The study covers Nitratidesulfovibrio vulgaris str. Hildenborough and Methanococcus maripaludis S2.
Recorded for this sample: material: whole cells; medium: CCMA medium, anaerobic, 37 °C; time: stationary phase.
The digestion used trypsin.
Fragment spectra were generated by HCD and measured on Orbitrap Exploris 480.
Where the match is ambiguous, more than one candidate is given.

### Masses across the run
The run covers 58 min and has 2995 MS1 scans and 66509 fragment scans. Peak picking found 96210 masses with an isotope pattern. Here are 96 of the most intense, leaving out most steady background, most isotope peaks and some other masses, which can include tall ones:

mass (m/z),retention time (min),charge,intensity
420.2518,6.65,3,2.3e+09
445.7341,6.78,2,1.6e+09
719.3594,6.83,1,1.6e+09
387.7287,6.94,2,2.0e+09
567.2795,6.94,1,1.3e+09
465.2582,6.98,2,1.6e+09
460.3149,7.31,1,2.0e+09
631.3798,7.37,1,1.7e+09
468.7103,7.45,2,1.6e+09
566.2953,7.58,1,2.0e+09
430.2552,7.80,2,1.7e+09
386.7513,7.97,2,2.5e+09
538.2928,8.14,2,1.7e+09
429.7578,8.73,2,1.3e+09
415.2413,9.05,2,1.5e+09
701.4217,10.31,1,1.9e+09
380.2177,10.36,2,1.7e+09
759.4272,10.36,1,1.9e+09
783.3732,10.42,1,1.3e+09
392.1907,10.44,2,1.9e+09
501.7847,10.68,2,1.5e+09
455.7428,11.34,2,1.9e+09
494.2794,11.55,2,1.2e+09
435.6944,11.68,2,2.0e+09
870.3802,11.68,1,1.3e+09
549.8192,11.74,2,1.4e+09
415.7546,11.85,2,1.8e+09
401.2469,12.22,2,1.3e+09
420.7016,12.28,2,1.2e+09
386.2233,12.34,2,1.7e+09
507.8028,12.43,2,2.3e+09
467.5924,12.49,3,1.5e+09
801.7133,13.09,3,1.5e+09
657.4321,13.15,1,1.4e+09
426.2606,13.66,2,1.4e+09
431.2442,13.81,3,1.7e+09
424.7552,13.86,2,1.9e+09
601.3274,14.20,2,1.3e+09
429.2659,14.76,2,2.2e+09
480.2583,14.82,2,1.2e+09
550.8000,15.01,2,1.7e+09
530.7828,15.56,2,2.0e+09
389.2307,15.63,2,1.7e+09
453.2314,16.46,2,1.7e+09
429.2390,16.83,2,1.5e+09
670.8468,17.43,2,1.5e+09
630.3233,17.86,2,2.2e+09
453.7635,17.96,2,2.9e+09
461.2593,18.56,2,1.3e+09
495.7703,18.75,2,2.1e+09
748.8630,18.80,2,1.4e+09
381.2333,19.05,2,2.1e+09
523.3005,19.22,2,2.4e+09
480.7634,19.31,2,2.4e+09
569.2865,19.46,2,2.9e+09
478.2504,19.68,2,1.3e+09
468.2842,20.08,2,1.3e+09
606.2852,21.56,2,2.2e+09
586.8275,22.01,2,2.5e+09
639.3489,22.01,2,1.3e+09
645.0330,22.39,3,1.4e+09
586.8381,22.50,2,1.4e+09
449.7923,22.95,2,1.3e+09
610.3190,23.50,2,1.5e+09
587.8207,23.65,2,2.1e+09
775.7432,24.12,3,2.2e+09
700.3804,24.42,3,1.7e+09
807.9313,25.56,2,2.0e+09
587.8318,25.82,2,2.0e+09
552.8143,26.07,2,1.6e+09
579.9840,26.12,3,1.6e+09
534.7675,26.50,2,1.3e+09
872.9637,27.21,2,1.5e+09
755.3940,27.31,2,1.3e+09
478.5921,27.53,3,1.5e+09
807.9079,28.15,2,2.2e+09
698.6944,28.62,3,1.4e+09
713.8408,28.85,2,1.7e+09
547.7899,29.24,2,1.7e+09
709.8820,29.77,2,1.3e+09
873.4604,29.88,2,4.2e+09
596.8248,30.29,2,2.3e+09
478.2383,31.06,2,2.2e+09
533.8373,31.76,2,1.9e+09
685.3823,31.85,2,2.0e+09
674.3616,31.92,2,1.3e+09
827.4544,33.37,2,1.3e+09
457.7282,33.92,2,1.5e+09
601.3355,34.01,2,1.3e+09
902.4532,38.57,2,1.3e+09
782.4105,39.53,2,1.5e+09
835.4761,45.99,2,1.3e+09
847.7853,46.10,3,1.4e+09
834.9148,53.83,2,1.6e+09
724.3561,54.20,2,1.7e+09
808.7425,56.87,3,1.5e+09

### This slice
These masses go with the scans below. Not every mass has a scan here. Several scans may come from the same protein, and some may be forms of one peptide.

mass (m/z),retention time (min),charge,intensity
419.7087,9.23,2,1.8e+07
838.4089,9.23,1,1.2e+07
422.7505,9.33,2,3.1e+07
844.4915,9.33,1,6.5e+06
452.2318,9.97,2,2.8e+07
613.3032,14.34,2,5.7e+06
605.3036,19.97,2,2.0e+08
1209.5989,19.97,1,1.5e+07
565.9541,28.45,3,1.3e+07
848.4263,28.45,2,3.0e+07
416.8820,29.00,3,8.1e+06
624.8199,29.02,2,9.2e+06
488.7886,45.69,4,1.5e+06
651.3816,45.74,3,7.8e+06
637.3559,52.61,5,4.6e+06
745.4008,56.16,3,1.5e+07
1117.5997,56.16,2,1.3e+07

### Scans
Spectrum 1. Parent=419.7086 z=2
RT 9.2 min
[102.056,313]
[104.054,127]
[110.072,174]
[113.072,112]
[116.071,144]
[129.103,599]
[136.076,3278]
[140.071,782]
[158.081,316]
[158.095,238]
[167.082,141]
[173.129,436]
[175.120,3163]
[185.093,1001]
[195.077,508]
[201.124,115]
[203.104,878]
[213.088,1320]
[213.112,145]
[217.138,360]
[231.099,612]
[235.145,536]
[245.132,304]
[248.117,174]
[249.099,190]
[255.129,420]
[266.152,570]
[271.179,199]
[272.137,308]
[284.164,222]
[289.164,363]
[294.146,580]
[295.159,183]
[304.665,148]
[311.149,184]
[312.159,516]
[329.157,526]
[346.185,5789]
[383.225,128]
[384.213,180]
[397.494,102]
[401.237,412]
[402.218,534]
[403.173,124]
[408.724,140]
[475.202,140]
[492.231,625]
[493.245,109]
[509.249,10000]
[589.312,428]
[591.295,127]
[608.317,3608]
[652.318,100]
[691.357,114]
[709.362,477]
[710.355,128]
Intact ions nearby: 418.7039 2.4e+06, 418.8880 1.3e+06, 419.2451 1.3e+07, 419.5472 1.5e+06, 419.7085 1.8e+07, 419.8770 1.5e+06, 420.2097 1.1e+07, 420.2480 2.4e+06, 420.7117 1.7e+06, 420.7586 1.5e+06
Proposed sequence: ETVYGNR [99%]
Annotation: 175.120: y1 +R, 289.164: y2 +N, 346.185: y3 +G, 509.249: y4 +Y, 255.129: y4²⁺, 608.317: y5 +V, 304.665: y5²⁺, 709.362: y6 +T, 231.099: b2 +ET, 158.095: y1-NH3, 272.137: y2-NH3, 329.157: y3-NH3, 591.295: y5-NH3, 691.357: y6-H2O, 213.088: b2-H2O, 312.159: b3-H2O, 102.056: a1, 203.104: a2, 173.129: internal-TV-CO, 201.124: internal-TV, 136.076: imm. Y

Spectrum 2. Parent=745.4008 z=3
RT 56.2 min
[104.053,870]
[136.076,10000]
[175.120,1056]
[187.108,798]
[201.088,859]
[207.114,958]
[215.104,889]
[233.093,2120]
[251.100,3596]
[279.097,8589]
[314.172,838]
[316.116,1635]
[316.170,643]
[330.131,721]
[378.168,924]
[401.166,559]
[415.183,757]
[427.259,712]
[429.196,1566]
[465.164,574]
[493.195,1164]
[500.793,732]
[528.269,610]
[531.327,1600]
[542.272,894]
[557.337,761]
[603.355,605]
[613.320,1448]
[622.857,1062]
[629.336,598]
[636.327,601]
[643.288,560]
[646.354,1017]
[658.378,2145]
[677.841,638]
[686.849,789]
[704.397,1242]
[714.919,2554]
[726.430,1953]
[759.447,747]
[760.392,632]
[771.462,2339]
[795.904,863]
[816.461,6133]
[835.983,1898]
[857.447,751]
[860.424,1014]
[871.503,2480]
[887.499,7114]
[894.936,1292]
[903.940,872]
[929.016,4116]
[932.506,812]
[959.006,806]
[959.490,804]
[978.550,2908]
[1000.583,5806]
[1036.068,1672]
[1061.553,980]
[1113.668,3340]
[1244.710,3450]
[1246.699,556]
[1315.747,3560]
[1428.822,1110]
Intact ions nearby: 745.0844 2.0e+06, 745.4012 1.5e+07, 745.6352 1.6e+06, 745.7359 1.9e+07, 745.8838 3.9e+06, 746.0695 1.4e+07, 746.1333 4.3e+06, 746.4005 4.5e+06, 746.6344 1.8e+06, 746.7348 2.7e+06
Proposed sequence: YDVDAELLAMLLAGLDKVER [99%]
Annotation: 175.120: y1 +R, 531.327: y4 +KVE, 646.354: y5 +D, 816.461: y7 +GL, 887.499: y8 +A, 1000.583: y9 +L, 500.793: y9²⁺, 1113.668: y10 +L, 557.337: y10²⁺, 1244.710: y11 +M, 622.857: y11²⁺, 1315.747: y12 +A, 658.378: y12²⁺, 1428.822: y13 +L, 714.919: y13²⁺, 771.462: y14²⁺ +L, 835.983: y15²⁺ +E, 871.503: y16²⁺ +A, 929.016: y17²⁺ +D, 978.550: y18²⁺ +V, 1036.068: y19²⁺ +D, 279.097: b2 +YD, 378.168: b3 +V, 493.195: b4 +D, 187.108: internal-DV-CO, 201.088: internal-AE, 215.104: internal-DV, 314.172: internal-AEL, 316.116: internal-DAE, 316.170: internal-LAM, 330.131: internal-DVD, 401.166: internal-DVDA, 415.183: internal-VDAE, 427.259: internal-AELL, 104.053: imm. M, 136.076: imm. Y

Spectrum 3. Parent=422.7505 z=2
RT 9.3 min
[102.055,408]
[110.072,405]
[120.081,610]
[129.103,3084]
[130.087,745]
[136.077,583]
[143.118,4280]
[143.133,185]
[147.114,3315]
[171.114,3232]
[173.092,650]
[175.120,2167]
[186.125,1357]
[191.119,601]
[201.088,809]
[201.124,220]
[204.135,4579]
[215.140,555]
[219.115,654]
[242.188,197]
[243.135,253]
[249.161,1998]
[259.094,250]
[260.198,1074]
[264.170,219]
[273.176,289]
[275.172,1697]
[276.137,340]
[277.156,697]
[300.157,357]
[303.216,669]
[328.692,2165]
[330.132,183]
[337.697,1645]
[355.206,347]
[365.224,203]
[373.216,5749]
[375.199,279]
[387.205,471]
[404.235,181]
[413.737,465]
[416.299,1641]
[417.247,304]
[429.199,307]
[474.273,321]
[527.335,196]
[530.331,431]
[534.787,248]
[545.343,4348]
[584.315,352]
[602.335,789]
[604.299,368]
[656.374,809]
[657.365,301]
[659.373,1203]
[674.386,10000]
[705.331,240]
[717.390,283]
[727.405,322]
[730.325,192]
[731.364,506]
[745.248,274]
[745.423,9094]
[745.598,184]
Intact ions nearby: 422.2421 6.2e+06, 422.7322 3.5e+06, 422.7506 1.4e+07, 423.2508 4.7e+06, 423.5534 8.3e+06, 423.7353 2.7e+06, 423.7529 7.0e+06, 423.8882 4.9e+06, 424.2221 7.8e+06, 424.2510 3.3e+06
Proposed sequence: VAEEIKR [99%]
Annotation: 175.120: y1 +R, 303.216: y2 +K, 416.299: y3 +I, 545.343: y4 +E, 273.176: y4²⁺, 674.386: y5 +E, 337.697: y5²⁺, 745.423: y6 +A, 373.216: y6²⁺, 171.114: b2 +VA, 300.157: b3 +E, 429.199: b4 +E, 527.335: y4-H2O, 264.170: y4-H2O²⁺, 656.374: y5-H2O, 657.365: y5-NH3, 328.692: y5-H2O²⁺, 143.118: a2, 173.092: internal-AE-CO, 201.088: internal-AE, 215.140: internal-EI-CO, 242.188: internal-IK, 243.135: internal-EI, 259.094: internal-EE, 330.132: internal-AEE, 102.055: imm. E

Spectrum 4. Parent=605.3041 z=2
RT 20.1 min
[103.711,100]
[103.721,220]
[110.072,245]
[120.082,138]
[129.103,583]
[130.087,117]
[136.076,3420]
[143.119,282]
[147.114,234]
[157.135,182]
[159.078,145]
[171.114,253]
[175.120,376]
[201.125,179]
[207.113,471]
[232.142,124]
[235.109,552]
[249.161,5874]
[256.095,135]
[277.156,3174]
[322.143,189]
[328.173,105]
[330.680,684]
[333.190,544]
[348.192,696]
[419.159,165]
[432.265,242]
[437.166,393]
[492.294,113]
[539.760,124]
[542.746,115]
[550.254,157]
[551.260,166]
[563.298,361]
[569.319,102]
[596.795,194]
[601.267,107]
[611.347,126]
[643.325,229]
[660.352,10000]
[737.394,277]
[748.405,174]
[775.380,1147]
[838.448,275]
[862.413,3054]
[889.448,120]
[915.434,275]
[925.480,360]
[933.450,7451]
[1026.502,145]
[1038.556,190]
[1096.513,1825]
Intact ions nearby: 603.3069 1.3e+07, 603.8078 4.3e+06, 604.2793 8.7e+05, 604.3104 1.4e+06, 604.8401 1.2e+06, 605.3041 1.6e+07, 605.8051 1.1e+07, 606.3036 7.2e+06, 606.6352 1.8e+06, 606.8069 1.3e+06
Proposed sequence: IYASDPMVTGR [99%]
Annotation: 175.120: y1 +R, 232.142: y2 +G, 333.190: y3 +T, 563.298: y5 +MV, 660.352: y6 +P, 330.680: y6²⁺, 775.380: y7 +D, 862.413: y8 +S, 933.450: y9 +A, 1096.513: y10 +Y, 277.156: b2 +IY, 348.192: b3 +A, 550.254: b5 +SD, 643.325: y6-NH3, 915.434: y9-H2O, 539.760: y10-H2O²⁺, 249.161: a2, 596.795: prec-NH3²⁺, 159.078: internal-AS, 201.125: internal-VT, 207.113: internal-YA-CO, 235.109: internal-YA, 322.143: internal-YAS, 328.173: internal-PMV, 437.166: internal-YASD, 136.076: imm. Y

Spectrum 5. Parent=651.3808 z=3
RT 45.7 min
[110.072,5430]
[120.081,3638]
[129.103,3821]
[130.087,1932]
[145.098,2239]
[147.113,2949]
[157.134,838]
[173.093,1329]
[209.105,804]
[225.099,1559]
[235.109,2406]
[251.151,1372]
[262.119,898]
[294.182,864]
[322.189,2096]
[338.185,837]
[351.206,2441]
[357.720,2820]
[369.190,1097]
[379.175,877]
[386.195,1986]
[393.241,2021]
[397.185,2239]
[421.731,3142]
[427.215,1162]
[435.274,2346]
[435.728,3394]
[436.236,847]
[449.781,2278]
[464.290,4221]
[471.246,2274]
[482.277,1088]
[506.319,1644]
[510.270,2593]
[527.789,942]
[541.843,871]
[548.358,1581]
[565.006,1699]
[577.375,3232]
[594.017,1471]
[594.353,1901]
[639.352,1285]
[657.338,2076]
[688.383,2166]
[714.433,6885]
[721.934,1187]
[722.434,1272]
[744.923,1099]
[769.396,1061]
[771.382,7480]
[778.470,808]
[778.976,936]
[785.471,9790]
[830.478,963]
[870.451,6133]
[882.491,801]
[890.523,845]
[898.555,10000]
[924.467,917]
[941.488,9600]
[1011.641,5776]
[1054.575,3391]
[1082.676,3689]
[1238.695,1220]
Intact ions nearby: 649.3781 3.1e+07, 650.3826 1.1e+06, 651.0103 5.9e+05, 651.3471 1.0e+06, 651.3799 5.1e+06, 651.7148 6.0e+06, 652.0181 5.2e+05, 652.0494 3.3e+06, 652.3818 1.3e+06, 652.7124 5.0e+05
Proposed sequence: TASHLFNVAILAHIIGFK [99%]
Annotation: 147.113: y1 +K, 294.182: y2 +F, 351.206: y3 +G, 464.290: y4 +I, 577.375: y5 +I, 714.433: y6 +H, 357.720: y6²⁺, 785.471: y7 +A, 393.241: y7²⁺, 898.555: y8 +L, 449.781: y8²⁺, 1011.641: y9 +I, 506.319: y9²⁺, 1082.676: y10 +A, 541.843: y10²⁺, 721.934: y13²⁺ +FNV, 778.470: y14²⁺ +L, 565.006: y15³⁺ +H, 890.523: y16²⁺ +S, 594.017: y16³⁺, 173.093: b2 +TA, 397.185: b4 +SH, 510.270: b5 +L, 657.338: b6 +F, 771.382: b7 +N, 386.195: b7²⁺, 870.451: b8 +V, 435.728: b8²⁺, 941.488: b9 +A, 471.246: b9²⁺, 1054.575: b10 +I, 527.789: b10²⁺, 1238.695: b12 +LA, 688.383: b13²⁺ +H, 744.923: b14²⁺ +I, 129.103: y1-H2O, 130.087: y1-NH3, 379.175: b4-H2O, 427.215: b8-NH3²⁺, 924.467: b9-NH3, 145.098: a2, 369.190: a4, 482.277: a5, 209.105: internal-AH, 225.099: internal-SH, 251.151: internal-HL, 262.119: internal-FN, 322.189: internal-LAH, 338.185: internal-SHL, 435.274: internal-ILAH, 110.072: imm. H, 120.081: imm. F, 594.353: y16³⁺ M+1, 722.434: y13²⁺ M+1, 778.976: y14²⁺ M+1

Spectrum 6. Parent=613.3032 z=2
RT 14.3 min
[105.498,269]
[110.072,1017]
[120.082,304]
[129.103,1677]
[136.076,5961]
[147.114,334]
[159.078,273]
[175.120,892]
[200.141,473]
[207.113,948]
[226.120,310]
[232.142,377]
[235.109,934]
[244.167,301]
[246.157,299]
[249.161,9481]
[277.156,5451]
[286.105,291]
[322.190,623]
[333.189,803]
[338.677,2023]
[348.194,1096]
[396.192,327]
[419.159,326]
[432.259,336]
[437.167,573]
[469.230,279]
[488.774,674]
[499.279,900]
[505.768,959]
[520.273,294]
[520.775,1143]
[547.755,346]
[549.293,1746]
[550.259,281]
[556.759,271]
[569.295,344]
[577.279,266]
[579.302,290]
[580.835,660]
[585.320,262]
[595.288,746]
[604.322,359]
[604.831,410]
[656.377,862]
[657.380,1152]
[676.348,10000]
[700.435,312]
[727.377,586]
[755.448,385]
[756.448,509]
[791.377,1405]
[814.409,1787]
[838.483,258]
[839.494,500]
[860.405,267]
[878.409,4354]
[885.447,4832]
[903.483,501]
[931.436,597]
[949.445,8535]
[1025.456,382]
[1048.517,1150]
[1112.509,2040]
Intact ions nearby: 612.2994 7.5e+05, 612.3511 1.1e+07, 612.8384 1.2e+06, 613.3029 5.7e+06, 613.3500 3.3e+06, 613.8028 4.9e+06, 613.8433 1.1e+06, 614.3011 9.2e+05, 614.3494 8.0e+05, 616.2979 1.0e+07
Compared with scan 4, the neutral mass is about 16.00 Da heavier. Recurring here: scan 4's b2, b3, b5, y1, y2 and y3. Moved by the same mass, divided by the ion's charge: scan 4's y6 to 676.348, y6²⁺ to 338.677, y7 to 791.377, y8 to 878.409, y9 to 949.445.
Proposed sequence: IYASDPM[+15.9949]VTGR [99%]
Annotation: 175.120: y1 +R, 232.142: y2 +G, 333.189: y3 +T, 432.259: y4 +V, 676.348: y6 +PM[+15.9949], 338.677: y6²⁺, 791.377: y7 +D, 396.192: y7²⁺, 878.409: y8 +S, 949.445: y9 +A, 1112.509: y10 +Y, 556.759: y10²⁺, 277.156: b2 +IY, 348.194: b3 +A, 550.259: b5 +SD, 727.377: y7-CH4SO, 814.409: y8-CH4SO, 860.405: y8-H2O, 885.447: y9-CH4SO, 931.436: y9-H2O, 1048.517: y10-CH4SO, 547.755: y10-H2O²⁺, 249.161: a2, 159.078: internal-AS, 207.113: internal-YA-CO, 235.109: internal-YA, 437.167: internal-YASD, 136.076: imm. Y

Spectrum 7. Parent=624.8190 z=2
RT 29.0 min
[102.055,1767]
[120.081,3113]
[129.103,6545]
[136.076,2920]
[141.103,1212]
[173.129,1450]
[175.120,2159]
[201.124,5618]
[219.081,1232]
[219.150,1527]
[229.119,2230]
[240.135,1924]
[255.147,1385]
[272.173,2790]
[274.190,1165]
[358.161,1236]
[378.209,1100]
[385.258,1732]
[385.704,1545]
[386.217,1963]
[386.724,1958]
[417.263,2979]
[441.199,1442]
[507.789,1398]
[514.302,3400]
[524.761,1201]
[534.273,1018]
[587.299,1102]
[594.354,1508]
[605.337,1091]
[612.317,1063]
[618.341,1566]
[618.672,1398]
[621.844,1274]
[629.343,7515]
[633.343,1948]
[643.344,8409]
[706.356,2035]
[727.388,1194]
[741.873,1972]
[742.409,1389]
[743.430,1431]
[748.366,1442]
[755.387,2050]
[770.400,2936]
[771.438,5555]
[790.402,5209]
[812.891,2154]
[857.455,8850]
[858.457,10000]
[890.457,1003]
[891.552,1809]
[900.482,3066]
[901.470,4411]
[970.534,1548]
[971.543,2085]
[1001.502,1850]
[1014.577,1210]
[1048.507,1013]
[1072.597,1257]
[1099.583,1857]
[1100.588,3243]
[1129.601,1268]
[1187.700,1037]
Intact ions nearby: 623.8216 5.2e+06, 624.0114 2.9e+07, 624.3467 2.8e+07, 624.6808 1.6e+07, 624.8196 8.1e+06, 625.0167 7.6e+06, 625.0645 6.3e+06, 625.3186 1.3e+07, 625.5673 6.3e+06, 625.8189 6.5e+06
Proposed sequence: SLFMHVMEVR [90%]
Annotation: 175.120: y1 +R, 274.190: y2 +V, 534.273: y4 +ME, 633.343: y5 +V, 770.400: y6 +H, 385.704: y6²⁺, 1048.507: y8 +FM, 524.761: y8²⁺, 201.124: b2 +SL, 173.129: a2, 102.055: imm. E, 120.081: imm. F
Probably mixed in: RFLPDIDLEKEEIPR/3 at m/z 624.01, with 272.173: y2, 385.258: y3, 417.263: b3, 514.302: y4, 629.343: b5, 643.344: y5, 771.438: y6, 857.455: b7, 900.482: y7, 970.534: b8, 1099.583: b9

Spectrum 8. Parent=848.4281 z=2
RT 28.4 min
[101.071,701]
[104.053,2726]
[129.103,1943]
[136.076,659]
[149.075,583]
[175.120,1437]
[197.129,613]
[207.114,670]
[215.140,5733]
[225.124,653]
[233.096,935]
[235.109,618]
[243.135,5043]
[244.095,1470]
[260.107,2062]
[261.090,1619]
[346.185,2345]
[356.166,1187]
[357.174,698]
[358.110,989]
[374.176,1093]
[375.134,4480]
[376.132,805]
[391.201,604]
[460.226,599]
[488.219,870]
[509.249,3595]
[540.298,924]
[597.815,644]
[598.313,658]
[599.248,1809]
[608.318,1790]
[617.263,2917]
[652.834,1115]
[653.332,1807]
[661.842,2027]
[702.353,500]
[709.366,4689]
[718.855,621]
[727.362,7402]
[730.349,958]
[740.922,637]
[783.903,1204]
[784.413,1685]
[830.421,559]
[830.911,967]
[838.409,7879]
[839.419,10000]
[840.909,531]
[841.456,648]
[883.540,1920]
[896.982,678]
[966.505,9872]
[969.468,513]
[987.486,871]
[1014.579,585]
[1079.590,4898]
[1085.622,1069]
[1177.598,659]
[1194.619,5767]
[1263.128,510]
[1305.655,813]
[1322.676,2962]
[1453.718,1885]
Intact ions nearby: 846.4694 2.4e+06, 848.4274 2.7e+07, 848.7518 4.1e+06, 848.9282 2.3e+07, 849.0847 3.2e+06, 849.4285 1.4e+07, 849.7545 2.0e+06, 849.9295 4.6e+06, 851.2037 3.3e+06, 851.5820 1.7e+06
Relative to scan 1, this peptide measures about 857.44 Da heavier. Recurring here: that scan's y1, y3, y4, y5 and y6.
Proposed sequence: EIMQDIKETVYGNR [99%]
Annotation: 175.120: y1 +R, 346.185: y3 +GN, 509.249: y4 +Y, 608.318: y5 +V, 709.366: y6 +T, 838.409: y7 +E, 966.505: y8 +K, 1079.590: y9 +I, 540.298: y9²⁺, 1194.619: y10 +D, 597.815: y10²⁺, 1322.676: y11 +Q, 661.842: y11²⁺, 1453.718: y12 +M, 727.362: y12²⁺, 783.903: y13²⁺ +I, 243.135: b2 +EI, 374.176: b3 +M, 617.263: b5 +QD, 730.349: b6 +I, 987.486: b8 +KE, 1177.598: y10-NH3, 1305.655: y11-NH3, 652.834: y11-H2O²⁺, 653.332: y11-NH3²⁺, 718.855: y12-NH3²⁺, 225.124: b2-H2O, 356.166: b3-H2O, 599.248: b5-H2O, 969.468: b8-H2O, 215.140: a2, 702.353: a6, 839.419: prec-H2O²⁺, 244.095: internal-QD, 260.107: internal-MQ, 375.134: internal-MQD, 488.219: internal-IMQD, 101.071: imm. Q, 104.053: imm. M, 136.076: imm. Y, 598.313: y10²⁺ M+1

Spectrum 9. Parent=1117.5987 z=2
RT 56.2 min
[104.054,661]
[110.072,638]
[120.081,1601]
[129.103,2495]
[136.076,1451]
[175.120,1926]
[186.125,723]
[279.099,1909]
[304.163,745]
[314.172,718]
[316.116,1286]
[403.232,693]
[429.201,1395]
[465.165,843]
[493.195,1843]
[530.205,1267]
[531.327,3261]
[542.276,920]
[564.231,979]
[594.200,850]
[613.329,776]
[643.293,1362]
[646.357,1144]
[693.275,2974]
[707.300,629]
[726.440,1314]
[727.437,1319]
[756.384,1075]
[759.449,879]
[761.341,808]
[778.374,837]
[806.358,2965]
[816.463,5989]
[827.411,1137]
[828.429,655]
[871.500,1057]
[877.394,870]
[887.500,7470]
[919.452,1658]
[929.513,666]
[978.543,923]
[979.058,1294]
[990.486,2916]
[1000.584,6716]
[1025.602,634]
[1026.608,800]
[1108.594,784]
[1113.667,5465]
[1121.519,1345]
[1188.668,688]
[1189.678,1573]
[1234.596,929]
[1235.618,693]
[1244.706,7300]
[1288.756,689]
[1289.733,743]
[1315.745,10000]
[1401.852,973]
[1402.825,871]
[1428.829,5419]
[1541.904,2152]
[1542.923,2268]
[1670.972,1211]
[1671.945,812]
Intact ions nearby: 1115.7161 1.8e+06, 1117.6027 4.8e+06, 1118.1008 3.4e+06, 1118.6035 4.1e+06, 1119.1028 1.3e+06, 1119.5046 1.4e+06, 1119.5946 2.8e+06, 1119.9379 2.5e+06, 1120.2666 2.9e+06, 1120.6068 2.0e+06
The same neutral mass as scan 2, at another charge and at about the same time. Recurring here: scan 2's y8, y9, y10, y11, y12, y13, y16²⁺ and y18²⁺.
Proposed sequence: YDVDAELLAMLLAGLDKVER [99%]
Annotation: 175.120: y1 +R, 304.163: y2 +E, 403.232: y3 +V, 531.327: y4 +K, 646.357: y5 +D, 816.463: y7 +GL, 887.500: y8 +A, 1000.584: y9 +L, 1113.667: y10 +L, 1244.706: y11 +M, 1315.745: y12 +A, 1428.829: y13 +L, 1541.904: y14 +L, 1670.972: y15 +E, 871.500: y16²⁺ +A, 978.543: y18²⁺ +VD, 279.099: b2 +YD, 493.195: b4 +VD, 564.231: b5 +A, 693.275: b6 +E, 806.358: b7 +L, 919.452: b8 +L, 990.486: b9 +A, 1121.519: b10 +M, 1234.596: b11 +L, 1108.594: prec-H2O²⁺, 314.172: internal-AEL, 316.116: internal-DAE, 429.201: internal-DAEL, 104.054: imm. M, 136.076: imm. Y

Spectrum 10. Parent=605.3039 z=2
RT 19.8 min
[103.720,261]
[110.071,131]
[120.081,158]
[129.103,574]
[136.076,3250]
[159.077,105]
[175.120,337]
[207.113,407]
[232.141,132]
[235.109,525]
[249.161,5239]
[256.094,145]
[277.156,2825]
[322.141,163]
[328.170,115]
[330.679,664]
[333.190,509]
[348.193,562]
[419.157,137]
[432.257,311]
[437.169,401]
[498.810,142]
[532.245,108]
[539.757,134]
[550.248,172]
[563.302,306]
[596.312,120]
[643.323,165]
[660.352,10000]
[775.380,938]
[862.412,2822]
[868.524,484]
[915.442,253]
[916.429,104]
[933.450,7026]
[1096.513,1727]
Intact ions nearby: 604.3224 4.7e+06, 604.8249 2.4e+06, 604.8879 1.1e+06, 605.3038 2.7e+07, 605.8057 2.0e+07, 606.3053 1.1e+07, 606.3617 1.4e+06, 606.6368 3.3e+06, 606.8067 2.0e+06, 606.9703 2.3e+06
The same precursor as scan 4 and at about the same time. The peaks in common include that scan's y3, y5, y6, y6²⁺, y7, y8, y9 and y10.
Proposed sequence: IYASDPMVTGR [99%]
Annotation: 175.120: y1 +R, 232.141: y2 +G, 333.190: y3 +T, 432.257: y4 +V, 563.302: y5 +M, 660.352: y6 +P, 330.679: y6²⁺, 775.380: y7 +D, 862.412: y8 +S, 933.450: y9 +A, 1096.513: y10 +Y, 277.156: b2 +IY, 348.193: b3 +A, 550.248: b5 +SD, 643.323: y6-NH3, 915.442: y9-H2O, 916.429: y9-NH3, 539.757: y10-H2O²⁺, 532.245: b5-H2O, 249.161: a2, 159.077: internal-AS, 207.113: internal-YA-CO, 235.109: internal-YA, 322.141: internal-YAS, 328.170: internal-PMV, 437.169: internal-YASD, 136.076: imm. Y

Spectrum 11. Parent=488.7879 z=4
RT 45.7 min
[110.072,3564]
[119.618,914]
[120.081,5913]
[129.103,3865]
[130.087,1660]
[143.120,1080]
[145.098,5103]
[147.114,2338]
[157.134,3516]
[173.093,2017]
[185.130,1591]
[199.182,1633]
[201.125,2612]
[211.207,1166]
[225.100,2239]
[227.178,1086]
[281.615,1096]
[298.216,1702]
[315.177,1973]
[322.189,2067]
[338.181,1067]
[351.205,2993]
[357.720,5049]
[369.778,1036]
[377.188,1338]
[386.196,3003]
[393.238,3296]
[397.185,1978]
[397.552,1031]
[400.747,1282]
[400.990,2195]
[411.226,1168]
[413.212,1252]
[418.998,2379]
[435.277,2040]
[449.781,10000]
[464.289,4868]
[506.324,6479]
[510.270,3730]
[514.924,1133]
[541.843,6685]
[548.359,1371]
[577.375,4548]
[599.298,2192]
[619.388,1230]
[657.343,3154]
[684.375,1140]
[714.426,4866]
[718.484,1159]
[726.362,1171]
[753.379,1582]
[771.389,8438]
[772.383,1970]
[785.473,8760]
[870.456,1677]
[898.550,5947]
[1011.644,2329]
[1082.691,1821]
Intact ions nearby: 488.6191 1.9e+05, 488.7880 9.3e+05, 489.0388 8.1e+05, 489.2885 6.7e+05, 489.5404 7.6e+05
Same neutral mass as scan 5, in a different charge state and at about the same time. Recurring here: that scan's y6²⁺, y7, y7²⁺, y8, y8²⁺, y9, y9²⁺ and y10²⁺.
Proposed sequence: TASHLFNVAILAHIIGFK [99%]
Annotation: 147.114: y1 +K, 351.205: y3 +GF, 464.289: y4 +I, 577.375: y5 +I, 357.720: y6²⁺ +H, 785.473: y7 +A, 393.238: y7²⁺, 898.550: y8 +L, 449.781: y8²⁺, 1011.644: y9 +I, 506.324: y9²⁺, 541.843: y10²⁺ +A, 173.093: b2 +TA, 397.185: b4 +SH, 510.270: b5 +L, 657.343: b6 +F, 771.389: b7 +N, 386.196: b7²⁺, 870.456: b8 +V, 129.103: y1-H2O, 130.087: y1-NH3, 753.379: b7-H2O, 377.188: b7-H2O²⁺, 145.098: a2, 157.134: internal-AI-CO, 185.130: internal-AI, 199.182: internal-IL-CO, 225.100: internal-SH, 227.178: internal-IL, 298.216: internal-AIL, 322.189: internal-LAH, 435.277: internal-ILAH, 110.072: imm. H, 120.081: imm. F

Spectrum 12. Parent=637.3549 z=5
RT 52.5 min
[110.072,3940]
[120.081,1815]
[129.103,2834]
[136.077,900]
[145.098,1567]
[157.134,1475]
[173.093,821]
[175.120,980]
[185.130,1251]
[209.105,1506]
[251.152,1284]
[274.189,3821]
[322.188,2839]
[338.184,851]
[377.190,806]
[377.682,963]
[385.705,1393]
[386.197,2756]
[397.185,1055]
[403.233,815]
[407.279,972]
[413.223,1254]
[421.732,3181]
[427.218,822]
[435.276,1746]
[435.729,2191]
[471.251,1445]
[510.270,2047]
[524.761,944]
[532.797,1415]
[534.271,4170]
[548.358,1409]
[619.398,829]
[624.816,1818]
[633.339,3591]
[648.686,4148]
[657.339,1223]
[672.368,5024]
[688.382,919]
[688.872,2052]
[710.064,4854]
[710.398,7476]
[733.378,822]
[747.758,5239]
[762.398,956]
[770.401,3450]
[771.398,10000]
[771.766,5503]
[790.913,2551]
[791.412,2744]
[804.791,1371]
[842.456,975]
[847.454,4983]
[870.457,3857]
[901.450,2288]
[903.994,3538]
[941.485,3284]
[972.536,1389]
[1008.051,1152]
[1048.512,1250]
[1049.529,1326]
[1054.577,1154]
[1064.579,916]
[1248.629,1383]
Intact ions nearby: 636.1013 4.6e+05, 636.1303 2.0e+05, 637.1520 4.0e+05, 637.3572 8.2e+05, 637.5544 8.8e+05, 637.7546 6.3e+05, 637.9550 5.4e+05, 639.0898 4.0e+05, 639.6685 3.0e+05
Proposed sequence: TASHLFNVAILAHIIGFKSLFMHVMEVR as its M+1 isotope [99%]
Annotation: 175.120: y1 +R, 274.189: y2 +V, 403.233: y3 +E, 534.271: y4 +M, 633.339: y5 +V, 770.401: y6 +H, 385.705: y6²⁺, 901.450: y7 +M, 1048.512: y8 +F, 524.761: y8²⁺, 1248.629: y10 +SL, 624.816: y10²⁺, 688.872: y11²⁺ +K, 762.398: y12²⁺ +F, 790.913: y13²⁺ +G, 847.454: y14²⁺ +I, 903.994: y15²⁺ +I, 972.536: y16²⁺ +H, 648.686: y16³⁺, 1008.051: y17²⁺ +A, 672.368: y17³⁺, 1064.579: y18²⁺ +L, 710.064: y18³⁺, 747.758: y19³⁺ +I, 173.093: b2 +TA, 397.185: b4 +SH, 510.270: b5 +L, 657.339: b6 +F, 386.197: b7²⁺ +N, 870.457: b8 +V, 435.729: b8²⁺, 941.485: b9 +A, 471.251: b9²⁺, 1054.577: b10 +I, 688.382: b13²⁺ +LAH, 804.791: b22³⁺, 377.190: b7-H2O²⁺, 377.682: b7-NH3²⁺, 427.218: b8-NH3²⁺, 145.098: a2, 842.456: a8, 157.134: internal-AI-CO, 185.130: internal-AI, 209.105: internal-AH, 251.152: internal-HL, 322.188: internal-LAH, 338.184: internal-SHL, 435.276: internal-ILAH, 110.072: imm. H, 120.081: imm. F, 710.398: y18³⁺ M+1, 771.398: y6 M+1, 791.412: y13²⁺ M+1

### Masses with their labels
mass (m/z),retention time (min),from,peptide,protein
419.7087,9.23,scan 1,ETVYGNR,"Carbon monoxide-induced hydrogenase CooH, putative (Q729Q8)"
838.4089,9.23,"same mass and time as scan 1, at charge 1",ETVYGNR,"Carbon monoxide-induced hydrogenase CooH, putative (Q729Q8)"
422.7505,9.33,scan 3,VAEEIKR,"Carbon monoxide-induced hydrogenase CooH, putative (Q729Q8)"
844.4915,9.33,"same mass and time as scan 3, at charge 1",VAEEIKR,"Carbon monoxide-induced hydrogenase CooH, putative (Q729Q8)"
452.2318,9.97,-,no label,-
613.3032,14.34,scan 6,IYASDPM[+15.9949]VTGR,"Carbon monoxide-induced hydrogenase CooH, putative (Q729Q8)"
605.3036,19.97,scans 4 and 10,IYASDPMVTGR,"Carbon monoxide-induced hydrogenase CooH, putative (Q729Q8)"
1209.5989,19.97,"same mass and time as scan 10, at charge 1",IYASDPMVTGR,"Carbon monoxide-induced hydrogenase CooH, putative (Q729Q8)"
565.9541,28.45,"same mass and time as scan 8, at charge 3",EIMQDIKETVYGNR,"Carbon monoxide-induced hydrogenase CooH, putative (Q729Q8)"
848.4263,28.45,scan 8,EIMQDIKETVYGNR,"Carbon monoxide-induced hydrogenase CooH, putative (Q729Q8)"
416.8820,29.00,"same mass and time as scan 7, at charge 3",SLFMHVMEVR,"Carbon monoxide-induced hydrogenase CooH, putative (Q729Q8)"
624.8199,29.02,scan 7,SLFMHVMEVR,"Carbon monoxide-induced hydrogenase CooH, putative (Q729Q8)"
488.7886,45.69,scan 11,TASHLFNVAILAHIIGFK,"Carbon monoxide-induced hydrogenase CooH, putative (Q729Q8)"
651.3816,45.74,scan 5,TASHLFNVAILAHIIGFK,"Carbon monoxide-induced hydrogenase CooH, putative (Q729Q8)"
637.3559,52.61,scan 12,TASHLFNVAILAHIIGFKSLFMHVMEVR as its M+1 isotope,"Carbon monoxide-induced hydrogenase CooH, putative (Q729Q8)"
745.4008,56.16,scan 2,YDVDAELLAMLLAGLDKVER,"Carbon monoxide-induced hydrogenase CooH, putative (Q729Q8)"
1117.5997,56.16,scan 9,YDVDAELLAMLLAGLDKVER,"Carbon monoxide-induced hydrogenase CooH, putative (Q729Q8)"

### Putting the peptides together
- Scans 1, 2, 3, 4, 5, 6, 7, 8, 9, 10, 11 and 12: 8 peptides of Carbon monoxide-induced hydrogenase CooH, putative (DVU_2291, Q729Q8, Nitratidesulfovibrio vulgaris). These scans cover residues 104-152, 165-184 and 192-202 of its 366 residues.